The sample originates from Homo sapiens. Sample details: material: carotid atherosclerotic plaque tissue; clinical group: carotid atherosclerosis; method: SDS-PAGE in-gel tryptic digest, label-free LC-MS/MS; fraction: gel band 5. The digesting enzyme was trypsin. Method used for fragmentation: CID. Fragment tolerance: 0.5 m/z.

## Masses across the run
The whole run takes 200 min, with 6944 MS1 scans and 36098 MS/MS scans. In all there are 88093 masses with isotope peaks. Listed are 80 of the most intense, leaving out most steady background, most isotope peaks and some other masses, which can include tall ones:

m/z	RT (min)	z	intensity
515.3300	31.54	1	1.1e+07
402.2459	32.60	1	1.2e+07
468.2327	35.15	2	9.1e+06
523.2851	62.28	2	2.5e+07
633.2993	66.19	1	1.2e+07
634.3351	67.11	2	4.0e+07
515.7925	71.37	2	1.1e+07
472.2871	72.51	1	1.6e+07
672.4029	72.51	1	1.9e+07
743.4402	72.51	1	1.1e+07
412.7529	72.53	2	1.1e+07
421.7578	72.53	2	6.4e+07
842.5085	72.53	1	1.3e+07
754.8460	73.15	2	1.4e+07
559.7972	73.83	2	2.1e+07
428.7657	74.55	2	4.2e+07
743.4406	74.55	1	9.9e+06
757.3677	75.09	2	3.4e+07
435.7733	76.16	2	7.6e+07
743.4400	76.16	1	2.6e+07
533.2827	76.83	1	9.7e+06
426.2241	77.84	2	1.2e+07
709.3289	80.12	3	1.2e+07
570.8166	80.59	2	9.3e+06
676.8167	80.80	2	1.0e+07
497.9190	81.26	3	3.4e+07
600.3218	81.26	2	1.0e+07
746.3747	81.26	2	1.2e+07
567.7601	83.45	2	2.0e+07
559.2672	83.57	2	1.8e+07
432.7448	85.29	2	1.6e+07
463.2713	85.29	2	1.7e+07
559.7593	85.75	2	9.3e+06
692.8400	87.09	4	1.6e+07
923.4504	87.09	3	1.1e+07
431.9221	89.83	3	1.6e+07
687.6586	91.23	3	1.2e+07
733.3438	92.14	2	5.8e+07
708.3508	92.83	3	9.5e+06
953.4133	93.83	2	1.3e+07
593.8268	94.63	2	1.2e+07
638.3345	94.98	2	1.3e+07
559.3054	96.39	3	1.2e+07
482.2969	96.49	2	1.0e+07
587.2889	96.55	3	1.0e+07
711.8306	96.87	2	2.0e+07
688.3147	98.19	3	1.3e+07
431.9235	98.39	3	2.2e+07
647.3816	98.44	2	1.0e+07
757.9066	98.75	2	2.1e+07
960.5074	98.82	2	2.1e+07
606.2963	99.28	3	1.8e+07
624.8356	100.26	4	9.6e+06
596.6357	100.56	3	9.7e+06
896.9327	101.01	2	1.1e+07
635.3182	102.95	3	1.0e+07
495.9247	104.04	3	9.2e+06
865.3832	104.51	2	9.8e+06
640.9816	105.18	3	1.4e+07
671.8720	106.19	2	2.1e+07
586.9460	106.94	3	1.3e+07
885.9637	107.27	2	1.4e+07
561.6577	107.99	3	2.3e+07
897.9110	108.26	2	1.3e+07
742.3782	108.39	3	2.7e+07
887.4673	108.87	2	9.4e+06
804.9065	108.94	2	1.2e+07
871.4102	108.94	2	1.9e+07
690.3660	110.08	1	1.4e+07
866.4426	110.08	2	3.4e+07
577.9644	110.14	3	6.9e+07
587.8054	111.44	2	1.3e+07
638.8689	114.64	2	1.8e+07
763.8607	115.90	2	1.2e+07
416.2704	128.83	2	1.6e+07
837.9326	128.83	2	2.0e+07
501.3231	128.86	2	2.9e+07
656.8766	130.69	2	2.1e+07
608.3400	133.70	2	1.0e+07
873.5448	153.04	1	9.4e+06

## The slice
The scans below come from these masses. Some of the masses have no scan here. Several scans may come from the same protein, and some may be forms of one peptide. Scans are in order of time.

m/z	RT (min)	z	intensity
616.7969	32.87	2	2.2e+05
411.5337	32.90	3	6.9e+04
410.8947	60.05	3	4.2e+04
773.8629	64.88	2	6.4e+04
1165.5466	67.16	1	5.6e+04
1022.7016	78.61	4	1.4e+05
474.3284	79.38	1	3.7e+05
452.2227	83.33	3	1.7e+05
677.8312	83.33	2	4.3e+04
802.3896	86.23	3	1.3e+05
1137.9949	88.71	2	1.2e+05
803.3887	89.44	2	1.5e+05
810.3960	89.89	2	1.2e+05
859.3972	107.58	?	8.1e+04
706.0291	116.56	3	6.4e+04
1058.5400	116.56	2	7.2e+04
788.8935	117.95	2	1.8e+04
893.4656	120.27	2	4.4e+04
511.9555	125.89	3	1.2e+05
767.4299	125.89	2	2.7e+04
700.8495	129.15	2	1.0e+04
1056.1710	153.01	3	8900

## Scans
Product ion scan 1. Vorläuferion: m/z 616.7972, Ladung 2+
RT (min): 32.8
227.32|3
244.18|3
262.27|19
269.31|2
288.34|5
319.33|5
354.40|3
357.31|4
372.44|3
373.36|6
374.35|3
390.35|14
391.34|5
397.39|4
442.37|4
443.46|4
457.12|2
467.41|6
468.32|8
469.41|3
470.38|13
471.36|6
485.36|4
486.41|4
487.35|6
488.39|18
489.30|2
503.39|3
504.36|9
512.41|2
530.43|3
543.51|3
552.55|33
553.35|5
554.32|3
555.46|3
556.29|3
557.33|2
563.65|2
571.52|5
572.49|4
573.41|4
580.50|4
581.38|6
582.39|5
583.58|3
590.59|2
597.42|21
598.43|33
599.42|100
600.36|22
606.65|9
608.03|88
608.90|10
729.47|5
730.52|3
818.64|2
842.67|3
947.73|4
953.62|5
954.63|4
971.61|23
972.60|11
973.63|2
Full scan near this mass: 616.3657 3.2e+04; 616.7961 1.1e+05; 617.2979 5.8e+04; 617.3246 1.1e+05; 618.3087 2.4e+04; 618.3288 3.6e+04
Best match: ERENAELESR (firm, 99%)
Source protein: Keratin, type I cuticular Ha6 (KRT36, O76013) (or a close relative), a common contaminant
Assignments:
262.27 → y2
269.31 → b2-NH3
373.36 → y3-H2O
391.34 → y3
487.35 → y4-NH3
504.36 → y4
552.55 → y9++
608.03 → precursor-H2O++
729.47 → b6
730.52 → b6 13C
953.62 → b8-H2O
971.61 → b8
972.60 → b8 13C

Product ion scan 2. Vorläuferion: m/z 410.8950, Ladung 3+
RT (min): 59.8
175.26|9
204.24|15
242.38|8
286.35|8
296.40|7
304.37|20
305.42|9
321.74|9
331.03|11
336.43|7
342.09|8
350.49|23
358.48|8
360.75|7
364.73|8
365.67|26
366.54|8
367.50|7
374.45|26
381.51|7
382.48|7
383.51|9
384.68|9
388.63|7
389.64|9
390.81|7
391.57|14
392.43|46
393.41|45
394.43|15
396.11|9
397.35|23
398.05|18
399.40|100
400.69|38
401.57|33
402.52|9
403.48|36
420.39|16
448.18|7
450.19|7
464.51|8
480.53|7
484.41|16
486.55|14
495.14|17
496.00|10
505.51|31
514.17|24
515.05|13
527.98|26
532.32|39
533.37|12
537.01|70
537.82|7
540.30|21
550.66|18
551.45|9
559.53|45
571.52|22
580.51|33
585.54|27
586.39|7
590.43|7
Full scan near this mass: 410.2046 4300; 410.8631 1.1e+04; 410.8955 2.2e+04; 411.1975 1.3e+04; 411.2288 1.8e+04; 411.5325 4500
Best match: IKELSQEVER (firm, 99%)
Source protein: Filamin A-interacting protein 1-like (FILIP1L, Q4L180)
Assignments:
175.26 → y1
242.38 → b2
304.37 → y2
331.03 → y5++
350.49 → b6++
374.45 → y6++
403.48 → y3
464.51 → b8++
484.41 → b4
532.32 → y4
533.37 → y4 13C
559.53 → y9++
571.52 → b5

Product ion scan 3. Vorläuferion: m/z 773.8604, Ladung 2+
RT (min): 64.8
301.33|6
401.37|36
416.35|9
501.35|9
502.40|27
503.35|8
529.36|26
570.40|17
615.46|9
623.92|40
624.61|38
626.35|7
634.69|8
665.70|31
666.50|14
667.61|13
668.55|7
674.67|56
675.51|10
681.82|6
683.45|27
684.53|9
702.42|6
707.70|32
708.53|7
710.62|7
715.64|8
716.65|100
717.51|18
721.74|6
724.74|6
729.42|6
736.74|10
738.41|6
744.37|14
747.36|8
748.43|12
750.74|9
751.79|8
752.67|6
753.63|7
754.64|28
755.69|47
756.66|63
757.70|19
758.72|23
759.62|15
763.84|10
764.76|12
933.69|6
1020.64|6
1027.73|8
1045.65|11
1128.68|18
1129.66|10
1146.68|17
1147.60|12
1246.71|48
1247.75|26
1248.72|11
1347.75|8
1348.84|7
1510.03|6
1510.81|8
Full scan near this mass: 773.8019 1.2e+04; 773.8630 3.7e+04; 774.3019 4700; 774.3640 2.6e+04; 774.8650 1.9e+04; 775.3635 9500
Best match: AQTPESC[+71.0371]GSLTPER (fair, 75%) / none of these (speculative, 25%)
Source protein: Filamin A-interacting protein 1-like (FILIP1L, Q4L180), if the peptide is right
Assignments:
301.33 → b3
401.37 → y3
502.40 → y4
503.35 → y4 13C
615.46 → y5
623.92 → y11++
674.67 → y12++
702.42 → y6
729.42 → y13-H2O++
738.41 → y13++
933.69 → y8
1020.64 → y9
1027.73 → b10-H2O
1045.65 → b10
1128.68 → b11-H2O
1146.68 → b11
1147.60 → b11 13C
1246.71 → y11
1247.75 → y11 13C
1347.75 → y12
1348.84 → y12 13C

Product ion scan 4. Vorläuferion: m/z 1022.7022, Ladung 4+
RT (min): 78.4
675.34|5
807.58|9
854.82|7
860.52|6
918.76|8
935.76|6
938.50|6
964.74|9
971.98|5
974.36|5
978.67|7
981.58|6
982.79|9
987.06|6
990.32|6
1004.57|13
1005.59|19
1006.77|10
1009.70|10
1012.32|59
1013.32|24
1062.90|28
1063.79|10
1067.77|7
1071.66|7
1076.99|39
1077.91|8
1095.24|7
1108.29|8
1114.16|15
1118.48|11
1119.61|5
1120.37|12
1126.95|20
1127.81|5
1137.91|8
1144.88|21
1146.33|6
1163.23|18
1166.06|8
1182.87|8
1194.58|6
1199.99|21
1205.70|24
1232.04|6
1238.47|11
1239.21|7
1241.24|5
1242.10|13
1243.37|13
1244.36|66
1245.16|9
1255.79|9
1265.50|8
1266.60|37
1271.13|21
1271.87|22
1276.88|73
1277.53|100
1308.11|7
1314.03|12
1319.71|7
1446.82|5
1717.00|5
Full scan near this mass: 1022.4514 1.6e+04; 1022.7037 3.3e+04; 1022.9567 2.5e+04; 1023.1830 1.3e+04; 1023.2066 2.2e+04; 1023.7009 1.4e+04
Best match: MQVDQEEPHVEEQQQQTPAENKAESEEMETSQAGSK as its M+1 isotope (speculative, 35%) / MQVDQEEPHVEEQQQQTPAEN[+0.9840]KAESEEMETSQAGSK (speculative, 30%) / none of these (speculative, 35%)
Source protein: Heat shock 70 kDa protein 4 (HSPA4, P34932), if the peptide is right
Assignments for the first candidate:
807.58 → y8
860.52 → b7
938.50 → y9
964.74 → b25+++
982.79 → b16++
1012.32 → y19++
1062.90 → y20++
1126.95 → y21++
1199.99 → b31+++
1238.47 → b21++
1265.50 → y12-H2O
1266.60 → b33+++ or y12-NH3
1276.88 → y34+++

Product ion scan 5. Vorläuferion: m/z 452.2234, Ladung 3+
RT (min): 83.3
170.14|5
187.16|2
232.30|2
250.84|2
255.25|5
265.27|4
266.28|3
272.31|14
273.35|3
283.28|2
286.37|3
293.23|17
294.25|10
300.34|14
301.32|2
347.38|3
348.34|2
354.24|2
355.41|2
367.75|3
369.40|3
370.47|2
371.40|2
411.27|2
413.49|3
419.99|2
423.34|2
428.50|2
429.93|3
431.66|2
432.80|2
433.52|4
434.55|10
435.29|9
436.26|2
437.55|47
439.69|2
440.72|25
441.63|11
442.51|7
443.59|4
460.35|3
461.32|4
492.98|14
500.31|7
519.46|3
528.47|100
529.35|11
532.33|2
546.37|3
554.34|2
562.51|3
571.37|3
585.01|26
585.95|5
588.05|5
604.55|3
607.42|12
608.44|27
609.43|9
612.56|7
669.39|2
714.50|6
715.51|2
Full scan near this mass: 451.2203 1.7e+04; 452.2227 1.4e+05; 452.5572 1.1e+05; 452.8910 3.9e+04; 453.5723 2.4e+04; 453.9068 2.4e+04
Best match: WLAYSYASTHR (firm, 99%)
Source protein: Inactive carboxypeptidase-like protein X2 (CPXM2, Q8N436)
Assignments:
272.31 → a2
300.34 → b2
492.98 → y8++
500.31 → y4
528.47 → y9++
571.37 → y5
585.01 → y10++

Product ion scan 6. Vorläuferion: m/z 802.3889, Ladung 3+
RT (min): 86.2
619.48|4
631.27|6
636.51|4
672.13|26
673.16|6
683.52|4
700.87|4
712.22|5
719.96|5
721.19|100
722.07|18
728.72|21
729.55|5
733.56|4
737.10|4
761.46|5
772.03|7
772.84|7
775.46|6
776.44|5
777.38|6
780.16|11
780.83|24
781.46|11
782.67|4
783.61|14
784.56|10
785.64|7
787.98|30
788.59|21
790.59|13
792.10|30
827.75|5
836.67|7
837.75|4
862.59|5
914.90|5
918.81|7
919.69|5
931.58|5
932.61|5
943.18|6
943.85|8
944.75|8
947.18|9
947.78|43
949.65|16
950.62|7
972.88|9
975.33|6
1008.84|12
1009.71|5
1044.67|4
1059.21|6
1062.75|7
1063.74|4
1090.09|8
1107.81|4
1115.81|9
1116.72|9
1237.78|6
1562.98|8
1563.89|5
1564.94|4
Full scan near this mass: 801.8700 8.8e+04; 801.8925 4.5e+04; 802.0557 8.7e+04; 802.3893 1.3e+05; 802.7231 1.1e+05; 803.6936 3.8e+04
Best match: KGC[+57.0215]QQGQGAEINAISENTETLR as its M+1 isotope (tentative, 55%) / KGC[+57.0215]QQGQGAEIN[+0.9840]AISENTETLR (speculative, 10%) / KGC[+57.0215]QQGQ[+0.9840]GAEINAISENTETLR (speculative, 10%) / KGC[+57.0215]QQ[+0.9840]GQGAEINAISENTETLR (speculative, 5%) / none of these (speculative, 20%)
Source protein: Thrombospondin-2 (THBS2, P35442), if the peptide is right
Assignments for the first candidate:
619.48 → y5
636.51 → b12++
672.13 → b13++ or y12-H2O++
728.72 → b14++
733.56 → y6
780.83 → y14++
862.59 → y7
943.85 → b18++
949.65 → y8
950.62 → y8 13C
1008.84 → b19++
1059.21 → b20++
1115.81 → b21++

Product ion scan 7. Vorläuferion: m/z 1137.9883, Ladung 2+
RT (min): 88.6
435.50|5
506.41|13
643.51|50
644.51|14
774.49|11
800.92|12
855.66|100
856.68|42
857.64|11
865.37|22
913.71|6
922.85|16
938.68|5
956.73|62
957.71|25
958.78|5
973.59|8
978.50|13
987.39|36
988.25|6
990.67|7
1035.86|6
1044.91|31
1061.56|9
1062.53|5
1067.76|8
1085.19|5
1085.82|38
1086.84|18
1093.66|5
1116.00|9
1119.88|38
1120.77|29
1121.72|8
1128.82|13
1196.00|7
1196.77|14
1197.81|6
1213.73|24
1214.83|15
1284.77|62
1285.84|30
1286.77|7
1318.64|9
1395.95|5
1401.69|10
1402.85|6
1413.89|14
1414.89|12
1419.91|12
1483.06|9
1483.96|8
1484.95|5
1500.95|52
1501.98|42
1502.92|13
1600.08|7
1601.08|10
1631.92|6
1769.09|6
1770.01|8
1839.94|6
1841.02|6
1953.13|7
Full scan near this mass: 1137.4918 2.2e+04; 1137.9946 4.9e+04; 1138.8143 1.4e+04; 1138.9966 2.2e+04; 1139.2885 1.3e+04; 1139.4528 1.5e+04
Best match: GEDEDEVSEAQ[+0.9840]ETPDHAIFR (tentative, 40%) / GEDEDEVSEAQETPDHAIFR as its M+1 isotope (speculative, 15%) / none of these (tentative, 45%)
Source protein: Adipocyte enhancer-binding protein 1 (AEBP1, Q8IUX7), if the peptide is right
Assignments for the first candidate:
435.50 → y3
506.41 → y4
643.51 → y5
644.51 → y5 13C
774.49 → b7
800.92 → y14++
855.66 → y7
856.68 → y7 13C
938.68 → y8-H2O
956.73 → y8
957.71 → y8 13C
973.59 → b9-NH3
987.39 → y17++
990.67 → b9
1044.91 → y18++
1061.56 → b10
1062.53 → b10 13C
1067.76 → y9-H2O
1085.82 → y9
1086.84 → y9 13C
1196.77 → y10-H2O
1601.08 → y14
1770.01 → b16

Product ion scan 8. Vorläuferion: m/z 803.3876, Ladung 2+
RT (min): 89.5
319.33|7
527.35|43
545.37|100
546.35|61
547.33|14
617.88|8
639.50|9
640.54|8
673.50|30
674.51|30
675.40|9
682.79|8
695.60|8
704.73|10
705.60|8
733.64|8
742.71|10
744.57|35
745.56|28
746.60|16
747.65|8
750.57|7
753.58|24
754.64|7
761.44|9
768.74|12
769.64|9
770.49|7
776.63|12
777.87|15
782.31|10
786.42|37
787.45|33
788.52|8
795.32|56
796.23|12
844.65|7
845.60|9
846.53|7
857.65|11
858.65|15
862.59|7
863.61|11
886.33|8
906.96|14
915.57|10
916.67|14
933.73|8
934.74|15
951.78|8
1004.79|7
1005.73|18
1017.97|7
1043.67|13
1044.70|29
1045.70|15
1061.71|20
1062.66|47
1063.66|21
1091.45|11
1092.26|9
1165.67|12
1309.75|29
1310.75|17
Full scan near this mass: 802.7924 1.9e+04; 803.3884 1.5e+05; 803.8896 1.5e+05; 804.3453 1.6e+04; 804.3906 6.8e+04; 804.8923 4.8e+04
Best match: TPVGSC[+57.0215]FLAQPESGR (firm, 99%)
Source protein: Integrin alpha-IIb (ITGA2B, P08514)
Assignments:
319.33 → y3
545.37 → y5
673.50 → y6
695.60 → y13-H2O++
704.73 → y13++
744.57 → y7
844.65 → b8-H2O
857.65 → y8
862.59 → b8
915.57 → b9-H2O
933.73 → b9
1004.79 → y9
1043.67 → b10-H2O
1044.70 → b10-NH3
1045.70 → b10-NH3 13C
1061.71 → b10

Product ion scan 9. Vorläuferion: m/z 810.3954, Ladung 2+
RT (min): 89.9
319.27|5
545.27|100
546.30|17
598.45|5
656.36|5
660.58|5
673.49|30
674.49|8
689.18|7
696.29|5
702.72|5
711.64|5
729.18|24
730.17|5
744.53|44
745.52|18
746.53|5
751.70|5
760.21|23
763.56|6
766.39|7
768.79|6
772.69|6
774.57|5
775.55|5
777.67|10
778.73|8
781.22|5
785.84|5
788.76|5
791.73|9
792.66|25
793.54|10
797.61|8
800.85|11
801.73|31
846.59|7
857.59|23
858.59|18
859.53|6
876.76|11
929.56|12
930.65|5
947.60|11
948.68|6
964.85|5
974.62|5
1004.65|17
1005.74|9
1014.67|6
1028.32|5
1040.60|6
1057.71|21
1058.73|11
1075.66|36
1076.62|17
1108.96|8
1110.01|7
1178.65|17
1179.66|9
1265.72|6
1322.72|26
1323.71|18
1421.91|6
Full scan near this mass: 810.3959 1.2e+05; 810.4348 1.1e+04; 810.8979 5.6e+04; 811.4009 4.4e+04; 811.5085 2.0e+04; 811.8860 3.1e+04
Compared with scan 8, the neutral mass is about 14.02 Da heavier. The peaks in common include that scan's y3, y5, y6, y7, y8 and y9. Moved by the same mass, divided by the ion's charge: scan 8's b9 to 947.60, b10 to 1075.66, y13++ to 711.64.
Best match: TPVGSC[+71.0371]FLAQPESGR (good, 90%)
Source protein: Integrin alpha-IIb (ITGA2B, P08514)
Assignments:
319.27 → y3
545.27 → y5
546.30 → y5 13C
598.45 → b6-H2O
656.36 → y6-NH3
673.49 → y6
674.49 → y6 13C
711.64 → y13++
744.53 → y7
745.52 → y7 13C
760.21 → y14++
763.56 → b7
801.73 → precursor-H2O++
857.59 → y8
929.56 → b9-H2O
930.65 → b9-H2O 13C
947.60 → b9
948.68 → b9 13C
1004.65 → y9
1005.74 → y9 13C
1057.71 → b10-H2O
1058.73 → b10-H2O 13C
1075.66 → b10
1076.62 → b10 13C
1178.65 → y10
1179.66 → y10 13C
1265.72 → y11
1322.72 → y12
1323.71 → y12 13C
1421.91 → y13

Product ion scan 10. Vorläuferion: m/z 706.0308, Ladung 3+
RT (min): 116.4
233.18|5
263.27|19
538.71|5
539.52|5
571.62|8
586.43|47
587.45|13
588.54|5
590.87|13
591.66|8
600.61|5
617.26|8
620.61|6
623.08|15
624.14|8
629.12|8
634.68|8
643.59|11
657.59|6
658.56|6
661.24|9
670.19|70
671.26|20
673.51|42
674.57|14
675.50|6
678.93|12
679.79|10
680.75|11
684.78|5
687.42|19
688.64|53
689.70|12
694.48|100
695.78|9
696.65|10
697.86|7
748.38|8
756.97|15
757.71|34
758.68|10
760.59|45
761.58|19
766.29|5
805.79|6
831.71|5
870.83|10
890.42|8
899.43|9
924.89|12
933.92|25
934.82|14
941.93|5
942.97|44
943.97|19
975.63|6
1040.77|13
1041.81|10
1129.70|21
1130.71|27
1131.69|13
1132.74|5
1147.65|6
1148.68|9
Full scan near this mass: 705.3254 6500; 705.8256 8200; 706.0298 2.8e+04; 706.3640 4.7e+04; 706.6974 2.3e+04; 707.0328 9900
Best match: TMSPIQVLAVTGSASSPEQGR (firm, 99%)
Source protein: Filamin A-interacting protein 1-like (FILIP1L, Q4L180)
Assignments:
233.18 → b2
571.62 → b11++
586.43 → y5
587.45 → y5 13C
634.68 → b13-H2O++
643.59 → b13++
670.19 → b14-H2O++
673.51 → y6
674.57 → y6 13C
678.93 → b14++
680.75 → y14++
757.71 → b7
758.68 → b7 13C
760.59 → y7
761.58 → y7 13C
766.29 → b16++
805.79 → b17-H2O++
831.71 → y8
899.43 → y18++
942.97 → y19++ or b19++
975.63 → y10
1040.77 → b10
1041.81 → b10 13C

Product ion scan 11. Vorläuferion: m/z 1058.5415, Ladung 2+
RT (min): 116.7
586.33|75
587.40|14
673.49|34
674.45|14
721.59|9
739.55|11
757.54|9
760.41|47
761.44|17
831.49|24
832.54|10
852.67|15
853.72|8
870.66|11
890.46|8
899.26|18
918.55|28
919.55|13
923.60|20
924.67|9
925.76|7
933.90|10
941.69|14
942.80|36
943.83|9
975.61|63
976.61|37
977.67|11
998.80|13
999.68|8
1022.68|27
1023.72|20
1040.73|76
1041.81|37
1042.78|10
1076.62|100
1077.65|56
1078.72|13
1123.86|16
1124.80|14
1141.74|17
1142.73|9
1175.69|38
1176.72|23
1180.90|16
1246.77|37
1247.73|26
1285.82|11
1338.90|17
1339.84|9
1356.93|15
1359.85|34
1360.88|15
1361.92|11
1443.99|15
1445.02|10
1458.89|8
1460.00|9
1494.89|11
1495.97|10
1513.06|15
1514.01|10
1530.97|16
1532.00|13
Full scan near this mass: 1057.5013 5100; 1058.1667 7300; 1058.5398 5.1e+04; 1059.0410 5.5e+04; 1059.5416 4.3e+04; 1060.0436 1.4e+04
Same neutral mass as scan 10, at another charge and at about the same time. Shared peaks include scan 10's b7, b10, y5, y6, y7, y8, y10 and y18++.
Best match: TMSPIQVLAVTGSASSPEQGR (firm, 99%)
Source protein: Filamin A-interacting protein 1-like (FILIP1L, Q4L180)
Assignments:
586.33 → y5
587.40 → y5 13C
673.49 → y6
674.45 → y6 13C
739.55 → b7-H2O
757.54 → b7
760.41 → y7
761.44 → y7 13C
831.49 → y8
832.54 → y8 13C
852.67 → b8-H2O
853.72 → b8-H2O 13C
870.66 → b8
899.26 → y18++
918.55 → y9
919.55 → y9 13C
923.60 → b9-H2O
941.69 → b9
942.80 → y19++
975.61 → y10
976.61 → y10 13C
1022.68 → b10-H2O
1023.72 → b10-H2O 13C
1040.73 → b10
1041.81 → b10 13C
1076.62 → y11
1077.65 → y11 13C
1141.74 → b11
1142.73 → b11 13C
1175.69 → y12
1176.72 → y12 13C
1246.77 → y13
1247.73 → y13 13C
1285.82 → b13
1338.90 → b14-H2O
1356.93 → b14
1359.85 → y14
1360.88 → y14 13C
1443.99 → b15
1445.02 → b15 13C
1458.89 → y15
1460.00 → y15 13C
1530.97 → b16
1532.00 → b16 13C

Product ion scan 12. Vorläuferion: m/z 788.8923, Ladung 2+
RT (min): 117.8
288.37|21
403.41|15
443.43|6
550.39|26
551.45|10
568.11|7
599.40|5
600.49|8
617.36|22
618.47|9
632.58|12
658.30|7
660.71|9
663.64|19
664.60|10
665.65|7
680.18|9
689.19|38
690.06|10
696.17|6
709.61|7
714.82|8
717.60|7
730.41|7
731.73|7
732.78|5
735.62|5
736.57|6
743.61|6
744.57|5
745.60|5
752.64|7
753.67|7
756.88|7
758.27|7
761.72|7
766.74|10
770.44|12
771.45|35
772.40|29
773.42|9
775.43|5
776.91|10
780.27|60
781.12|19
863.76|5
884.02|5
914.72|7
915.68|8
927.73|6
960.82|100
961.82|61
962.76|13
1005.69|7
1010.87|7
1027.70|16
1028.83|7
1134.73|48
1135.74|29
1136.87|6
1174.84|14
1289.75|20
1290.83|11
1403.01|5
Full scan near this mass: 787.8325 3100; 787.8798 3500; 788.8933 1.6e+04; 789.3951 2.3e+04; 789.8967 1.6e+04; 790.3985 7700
Best match: AEGGQC[+71.0371]PSLLFDLR (good, 90%)
Source protein: Integrin alpha-IIb (ITGA2B, P08514)
Assignments:
288.37 → y2
403.41 → y3
443.43 → b5
550.39 → y4
551.45 → y4 13C
568.11 → y9++
599.40 → b6-H2O
600.49 → b6-NH3
617.36 → b6
618.47 → b6 13C
660.71 → y11++
663.64 → y5
664.60 → y5 13C
680.18 → y12-H2O++
689.19 → y12++
753.67 → y13++
780.27 → precursor-H2O++
863.76 → y7
960.82 → y8
961.82 → y8 13C
1027.70 → b10
1028.83 → b10 13C
1134.73 → y9
1135.74 → y9 13C
1174.84 → b11
1289.75 → b12
1290.83 → b12 13C

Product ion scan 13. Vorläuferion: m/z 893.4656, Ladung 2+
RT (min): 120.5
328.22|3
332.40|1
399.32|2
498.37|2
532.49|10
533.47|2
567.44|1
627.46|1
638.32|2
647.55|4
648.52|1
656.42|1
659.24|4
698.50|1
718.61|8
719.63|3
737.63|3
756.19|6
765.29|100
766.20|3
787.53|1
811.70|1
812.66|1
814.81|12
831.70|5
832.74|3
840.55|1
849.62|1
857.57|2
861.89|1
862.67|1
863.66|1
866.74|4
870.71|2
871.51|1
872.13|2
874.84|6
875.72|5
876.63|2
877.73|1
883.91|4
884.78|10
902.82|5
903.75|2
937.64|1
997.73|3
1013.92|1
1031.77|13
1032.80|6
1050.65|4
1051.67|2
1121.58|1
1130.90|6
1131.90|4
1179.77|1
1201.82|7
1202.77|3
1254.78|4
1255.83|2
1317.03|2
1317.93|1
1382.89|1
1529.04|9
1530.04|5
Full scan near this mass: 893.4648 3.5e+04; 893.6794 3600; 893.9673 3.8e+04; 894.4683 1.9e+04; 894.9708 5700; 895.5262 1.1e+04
Best match: GTVPDDAVEALADSLGKK (firm, 99%)
Source protein: Calpastatin (CAST, P20810)
Assignments:
332.40 → y3
532.49 → y5
533.47 → y5 13C
647.55 → y6
648.52 → y6 13C
659.24 → y13++
718.61 → y7
719.63 → y7 13C
737.63 → b8-H2O
756.19 → y15-H2O++
765.29 → y15++
814.81 → y16++
831.70 → y8
832.74 → y8 13C
884.78 → precursor-H2O++
902.82 → y9
903.75 → y9 13C
1031.77 → y10
1032.80 → y10 13C
1050.65 → b11-H2O
1051.67 → b11-H2O 13C
1130.90 → y11
1131.90 → y11 13C
1201.82 → y12
1202.77 → y12 13C
1254.78 → b13
1255.83 → b13 13C
1317.03 → y13
1317.93 → y13 13C
1529.04 → y15
1530.04 → y15 13C

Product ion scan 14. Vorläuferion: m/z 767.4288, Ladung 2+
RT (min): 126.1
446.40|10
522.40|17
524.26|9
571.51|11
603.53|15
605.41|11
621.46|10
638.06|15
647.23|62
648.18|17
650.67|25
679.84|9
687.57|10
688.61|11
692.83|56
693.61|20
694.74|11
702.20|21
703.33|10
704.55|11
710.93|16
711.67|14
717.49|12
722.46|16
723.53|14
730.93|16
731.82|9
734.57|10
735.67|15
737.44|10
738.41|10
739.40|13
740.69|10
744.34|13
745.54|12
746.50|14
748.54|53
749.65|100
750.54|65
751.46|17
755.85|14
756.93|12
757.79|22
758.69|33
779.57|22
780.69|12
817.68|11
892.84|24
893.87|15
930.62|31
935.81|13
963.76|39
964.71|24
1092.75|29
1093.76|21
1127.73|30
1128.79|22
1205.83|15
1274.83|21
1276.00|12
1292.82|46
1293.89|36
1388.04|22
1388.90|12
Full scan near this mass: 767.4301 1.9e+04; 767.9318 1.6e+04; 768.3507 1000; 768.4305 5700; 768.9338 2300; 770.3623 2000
Best match: LQSLEAIEKDFLK (firm, 99%)
Source protein: Filamin A-interacting protein 1-like (FILIP1L, Q4L180)
Assignments:
522.40 → y4
571.51 → b5
603.53 → y10++
647.23 → y11++
650.67 → y5
758.69 → precursor-H2O++
779.57 → y6
780.69 → y6 13C
963.76 → y8
964.71 → y8 13C
1092.75 → y9
1093.76 → y9 13C
1127.73 → b10
1128.79 → b10 13C
1205.83 → y10
1274.83 → b11
1276.00 → b11 13C
1292.82 → y11
1293.89 → y11 13C
1388.04 → b12
1388.90 → b12 13C

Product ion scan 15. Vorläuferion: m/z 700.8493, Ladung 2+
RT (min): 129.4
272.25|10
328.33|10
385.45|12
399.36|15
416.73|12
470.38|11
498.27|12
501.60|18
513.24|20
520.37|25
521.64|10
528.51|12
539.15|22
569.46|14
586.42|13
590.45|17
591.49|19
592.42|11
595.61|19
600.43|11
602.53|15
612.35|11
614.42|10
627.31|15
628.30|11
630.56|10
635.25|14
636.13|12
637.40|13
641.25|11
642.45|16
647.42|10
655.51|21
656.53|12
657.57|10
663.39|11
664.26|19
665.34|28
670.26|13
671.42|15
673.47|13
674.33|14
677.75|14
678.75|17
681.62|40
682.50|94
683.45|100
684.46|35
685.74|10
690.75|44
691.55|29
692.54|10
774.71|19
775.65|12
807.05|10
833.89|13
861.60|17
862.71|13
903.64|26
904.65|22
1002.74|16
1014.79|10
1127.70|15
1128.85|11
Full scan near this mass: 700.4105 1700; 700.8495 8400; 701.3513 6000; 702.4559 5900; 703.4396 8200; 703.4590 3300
Best match: PDDAVEALADSLGK (tentative, 40%) / none of these (tentative, 60%)
Source protein: Calpastatin (CAST, P20810), if the peptide is right
Assignments:
328.33 → b3
399.36 → b4
470.38 → a5
498.27 → b5
590.45 → y6
627.31 → b6
774.71 → y8
775.65 → y8 13C
903.64 → y9
1002.74 → y10

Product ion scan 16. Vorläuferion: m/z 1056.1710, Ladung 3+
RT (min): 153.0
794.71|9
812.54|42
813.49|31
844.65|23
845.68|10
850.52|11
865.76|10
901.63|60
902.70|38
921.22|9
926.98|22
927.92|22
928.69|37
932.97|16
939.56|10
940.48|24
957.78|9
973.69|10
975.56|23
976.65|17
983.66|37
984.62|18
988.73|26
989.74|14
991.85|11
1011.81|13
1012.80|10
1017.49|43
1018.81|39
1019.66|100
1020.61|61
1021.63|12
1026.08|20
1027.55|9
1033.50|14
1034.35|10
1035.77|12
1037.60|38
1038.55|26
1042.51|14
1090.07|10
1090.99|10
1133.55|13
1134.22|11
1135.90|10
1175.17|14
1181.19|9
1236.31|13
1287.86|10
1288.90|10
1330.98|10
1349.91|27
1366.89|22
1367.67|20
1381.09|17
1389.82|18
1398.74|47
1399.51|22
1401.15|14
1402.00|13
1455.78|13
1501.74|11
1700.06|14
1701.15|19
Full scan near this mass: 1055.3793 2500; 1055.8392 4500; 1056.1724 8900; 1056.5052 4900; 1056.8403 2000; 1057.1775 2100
Best match: EQLPPMSEDFLLDALSEDFSGPQNASSLK as its M+1 isotope (tentative, 45%) / EQLPPMSEDFLLDALSEDFSGPQN[+0.9840]ASSLK (speculative, 10%) / none of these (tentative, 45%)
Source protein: Calpastatin (CAST, P20810), if the peptide is right
Assignments for the first candidate:
844.65 → y8
845.68 → y8 13C
850.52 → b15++
901.63 → y9
902.70 → y9 13C
988.73 → y10
989.74 → y10 13C
1027.55 → b9
1135.90 → y11
1287.86 → b11
1288.90 → b11 13C
1349.91 → y25++
1366.89 → b25++
1700.06 → b15

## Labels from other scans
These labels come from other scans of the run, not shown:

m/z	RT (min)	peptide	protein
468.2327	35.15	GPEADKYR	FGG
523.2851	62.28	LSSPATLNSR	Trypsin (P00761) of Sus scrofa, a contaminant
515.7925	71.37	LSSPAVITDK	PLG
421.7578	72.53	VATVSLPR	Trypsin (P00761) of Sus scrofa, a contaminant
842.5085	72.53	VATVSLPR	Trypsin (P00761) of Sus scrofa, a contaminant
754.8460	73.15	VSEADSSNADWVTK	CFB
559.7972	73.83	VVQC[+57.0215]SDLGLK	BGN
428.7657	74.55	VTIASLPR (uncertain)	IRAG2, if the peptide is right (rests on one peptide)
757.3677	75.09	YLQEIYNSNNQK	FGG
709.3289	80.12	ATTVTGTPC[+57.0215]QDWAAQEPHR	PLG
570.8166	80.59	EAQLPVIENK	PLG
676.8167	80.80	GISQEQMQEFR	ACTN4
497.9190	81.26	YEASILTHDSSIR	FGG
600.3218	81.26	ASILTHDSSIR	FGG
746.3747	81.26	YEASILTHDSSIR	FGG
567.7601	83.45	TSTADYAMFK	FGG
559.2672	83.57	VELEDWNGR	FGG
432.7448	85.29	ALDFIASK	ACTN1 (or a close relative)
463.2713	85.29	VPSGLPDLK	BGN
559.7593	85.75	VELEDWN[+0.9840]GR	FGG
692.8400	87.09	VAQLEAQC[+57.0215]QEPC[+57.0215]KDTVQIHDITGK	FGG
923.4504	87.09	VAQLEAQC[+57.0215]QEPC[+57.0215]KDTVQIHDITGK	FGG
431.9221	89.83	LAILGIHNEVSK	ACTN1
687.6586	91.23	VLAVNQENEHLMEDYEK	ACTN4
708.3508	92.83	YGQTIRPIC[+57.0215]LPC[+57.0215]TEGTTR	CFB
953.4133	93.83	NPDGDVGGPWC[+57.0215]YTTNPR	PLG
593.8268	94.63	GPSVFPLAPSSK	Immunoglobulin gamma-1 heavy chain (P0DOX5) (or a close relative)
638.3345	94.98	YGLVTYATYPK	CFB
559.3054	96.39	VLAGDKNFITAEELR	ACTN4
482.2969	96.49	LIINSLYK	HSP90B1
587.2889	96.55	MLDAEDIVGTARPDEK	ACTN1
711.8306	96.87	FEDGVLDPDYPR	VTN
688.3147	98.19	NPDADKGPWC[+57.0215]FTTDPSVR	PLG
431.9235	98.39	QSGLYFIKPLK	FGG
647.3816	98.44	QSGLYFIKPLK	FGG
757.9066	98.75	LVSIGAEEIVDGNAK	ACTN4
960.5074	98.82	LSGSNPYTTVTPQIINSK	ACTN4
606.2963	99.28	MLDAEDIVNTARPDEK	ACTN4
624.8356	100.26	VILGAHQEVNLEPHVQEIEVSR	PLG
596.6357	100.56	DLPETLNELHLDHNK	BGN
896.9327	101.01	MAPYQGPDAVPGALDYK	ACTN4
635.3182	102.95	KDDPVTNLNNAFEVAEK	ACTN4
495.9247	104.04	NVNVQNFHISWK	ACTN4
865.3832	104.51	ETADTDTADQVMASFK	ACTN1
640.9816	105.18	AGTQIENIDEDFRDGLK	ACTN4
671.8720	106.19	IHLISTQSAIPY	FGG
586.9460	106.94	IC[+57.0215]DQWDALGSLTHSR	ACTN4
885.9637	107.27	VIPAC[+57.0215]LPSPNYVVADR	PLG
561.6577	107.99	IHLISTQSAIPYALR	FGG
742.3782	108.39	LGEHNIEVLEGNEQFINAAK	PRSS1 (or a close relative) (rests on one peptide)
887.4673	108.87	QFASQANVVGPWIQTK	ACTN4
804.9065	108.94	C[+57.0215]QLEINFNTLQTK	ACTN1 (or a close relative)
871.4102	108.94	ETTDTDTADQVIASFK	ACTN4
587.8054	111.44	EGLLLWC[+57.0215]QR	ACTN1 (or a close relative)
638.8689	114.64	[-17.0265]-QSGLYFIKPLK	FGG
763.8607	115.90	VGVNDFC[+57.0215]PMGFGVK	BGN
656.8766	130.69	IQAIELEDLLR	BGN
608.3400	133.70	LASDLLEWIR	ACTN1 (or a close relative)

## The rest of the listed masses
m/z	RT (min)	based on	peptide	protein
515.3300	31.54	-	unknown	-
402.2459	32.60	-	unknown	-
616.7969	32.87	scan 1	ERENAELESR	KRT36 (or a close relative), a contaminant
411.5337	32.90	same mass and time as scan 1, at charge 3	ERENAELESR	KRT36 (or a close relative), a contaminant
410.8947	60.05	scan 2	IKELSQEVER	FILIP1L
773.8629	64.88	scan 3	AQTPESC[+71.0371]GSLTPER (uncertain)	FILIP1L, if the peptide is right
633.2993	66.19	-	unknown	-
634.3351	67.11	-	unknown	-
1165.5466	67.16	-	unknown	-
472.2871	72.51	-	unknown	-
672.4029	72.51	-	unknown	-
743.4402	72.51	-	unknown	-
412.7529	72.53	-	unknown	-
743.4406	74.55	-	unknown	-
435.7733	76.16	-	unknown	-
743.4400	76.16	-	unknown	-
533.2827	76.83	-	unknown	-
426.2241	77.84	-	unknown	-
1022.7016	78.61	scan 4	MQVDQEEPHVEEQQQQTPAENKAESEEMETSQAGSK as its M+1 isotope (only a guess)	HSPA4, if the peptide is right
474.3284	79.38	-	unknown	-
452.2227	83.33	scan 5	WLAYSYASTHR	CPXM2
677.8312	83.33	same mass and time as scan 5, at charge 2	WLAYSYASTHR	CPXM2
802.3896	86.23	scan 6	KGC[+57.0215]QQGQGAEINAISENTETLR as its M+1 isotope (uncertain)	THBS2, if the peptide is right
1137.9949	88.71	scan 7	GEDEDEVSEAQ[+0.9840]ETPDHAIFR (only a guess)	AEBP1, if the peptide is right
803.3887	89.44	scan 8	TPVGSC[+57.0215]FLAQPESGR	ITGA2B
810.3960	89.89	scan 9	TPVGSC[+71.0371]FLAQPESGR	ITGA2B
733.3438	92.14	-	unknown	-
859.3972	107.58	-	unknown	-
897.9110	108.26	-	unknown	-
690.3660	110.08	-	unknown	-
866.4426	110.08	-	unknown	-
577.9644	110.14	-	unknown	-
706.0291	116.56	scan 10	TMSPIQVLAVTGSASSPEQGR	FILIP1L
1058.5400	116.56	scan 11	TMSPIQVLAVTGSASSPEQGR	FILIP1L
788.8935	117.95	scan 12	AEGGQC[+71.0371]PSLLFDLR	ITGA2B
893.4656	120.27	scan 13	GTVPDDAVEALADSLGKK	CAST
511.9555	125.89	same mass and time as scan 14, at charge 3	LQSLEAIEKDFLK	FILIP1L
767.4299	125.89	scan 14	LQSLEAIEKDFLK	FILIP1L
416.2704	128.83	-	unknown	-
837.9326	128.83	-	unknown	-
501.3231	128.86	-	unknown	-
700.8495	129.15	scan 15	PDDAVEALADSLGK (only a guess)	CAST, if the peptide is right
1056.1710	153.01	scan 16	EQLPPMSEDFLLDALSEDFSGPQNASSLK as its M+1 isotope (only a guess)	CAST, if the peptide is right
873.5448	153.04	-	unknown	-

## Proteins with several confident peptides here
- Scans 2, 10, 11 and 14: 3 peptides of Filamin A-interacting protein 1-like (FILIP1L, Q4L180). These scans cover residues 592-604, 625-634 and 998-1018 of its 1135 residues. Scan 3 may belong here too.
- Scans 8, 9 and 12: 2 peptides of Integrin alpha-IIb (ITGA2B, P08514). These scans cover residues 91-104 and 156-170 of its 1039 residues.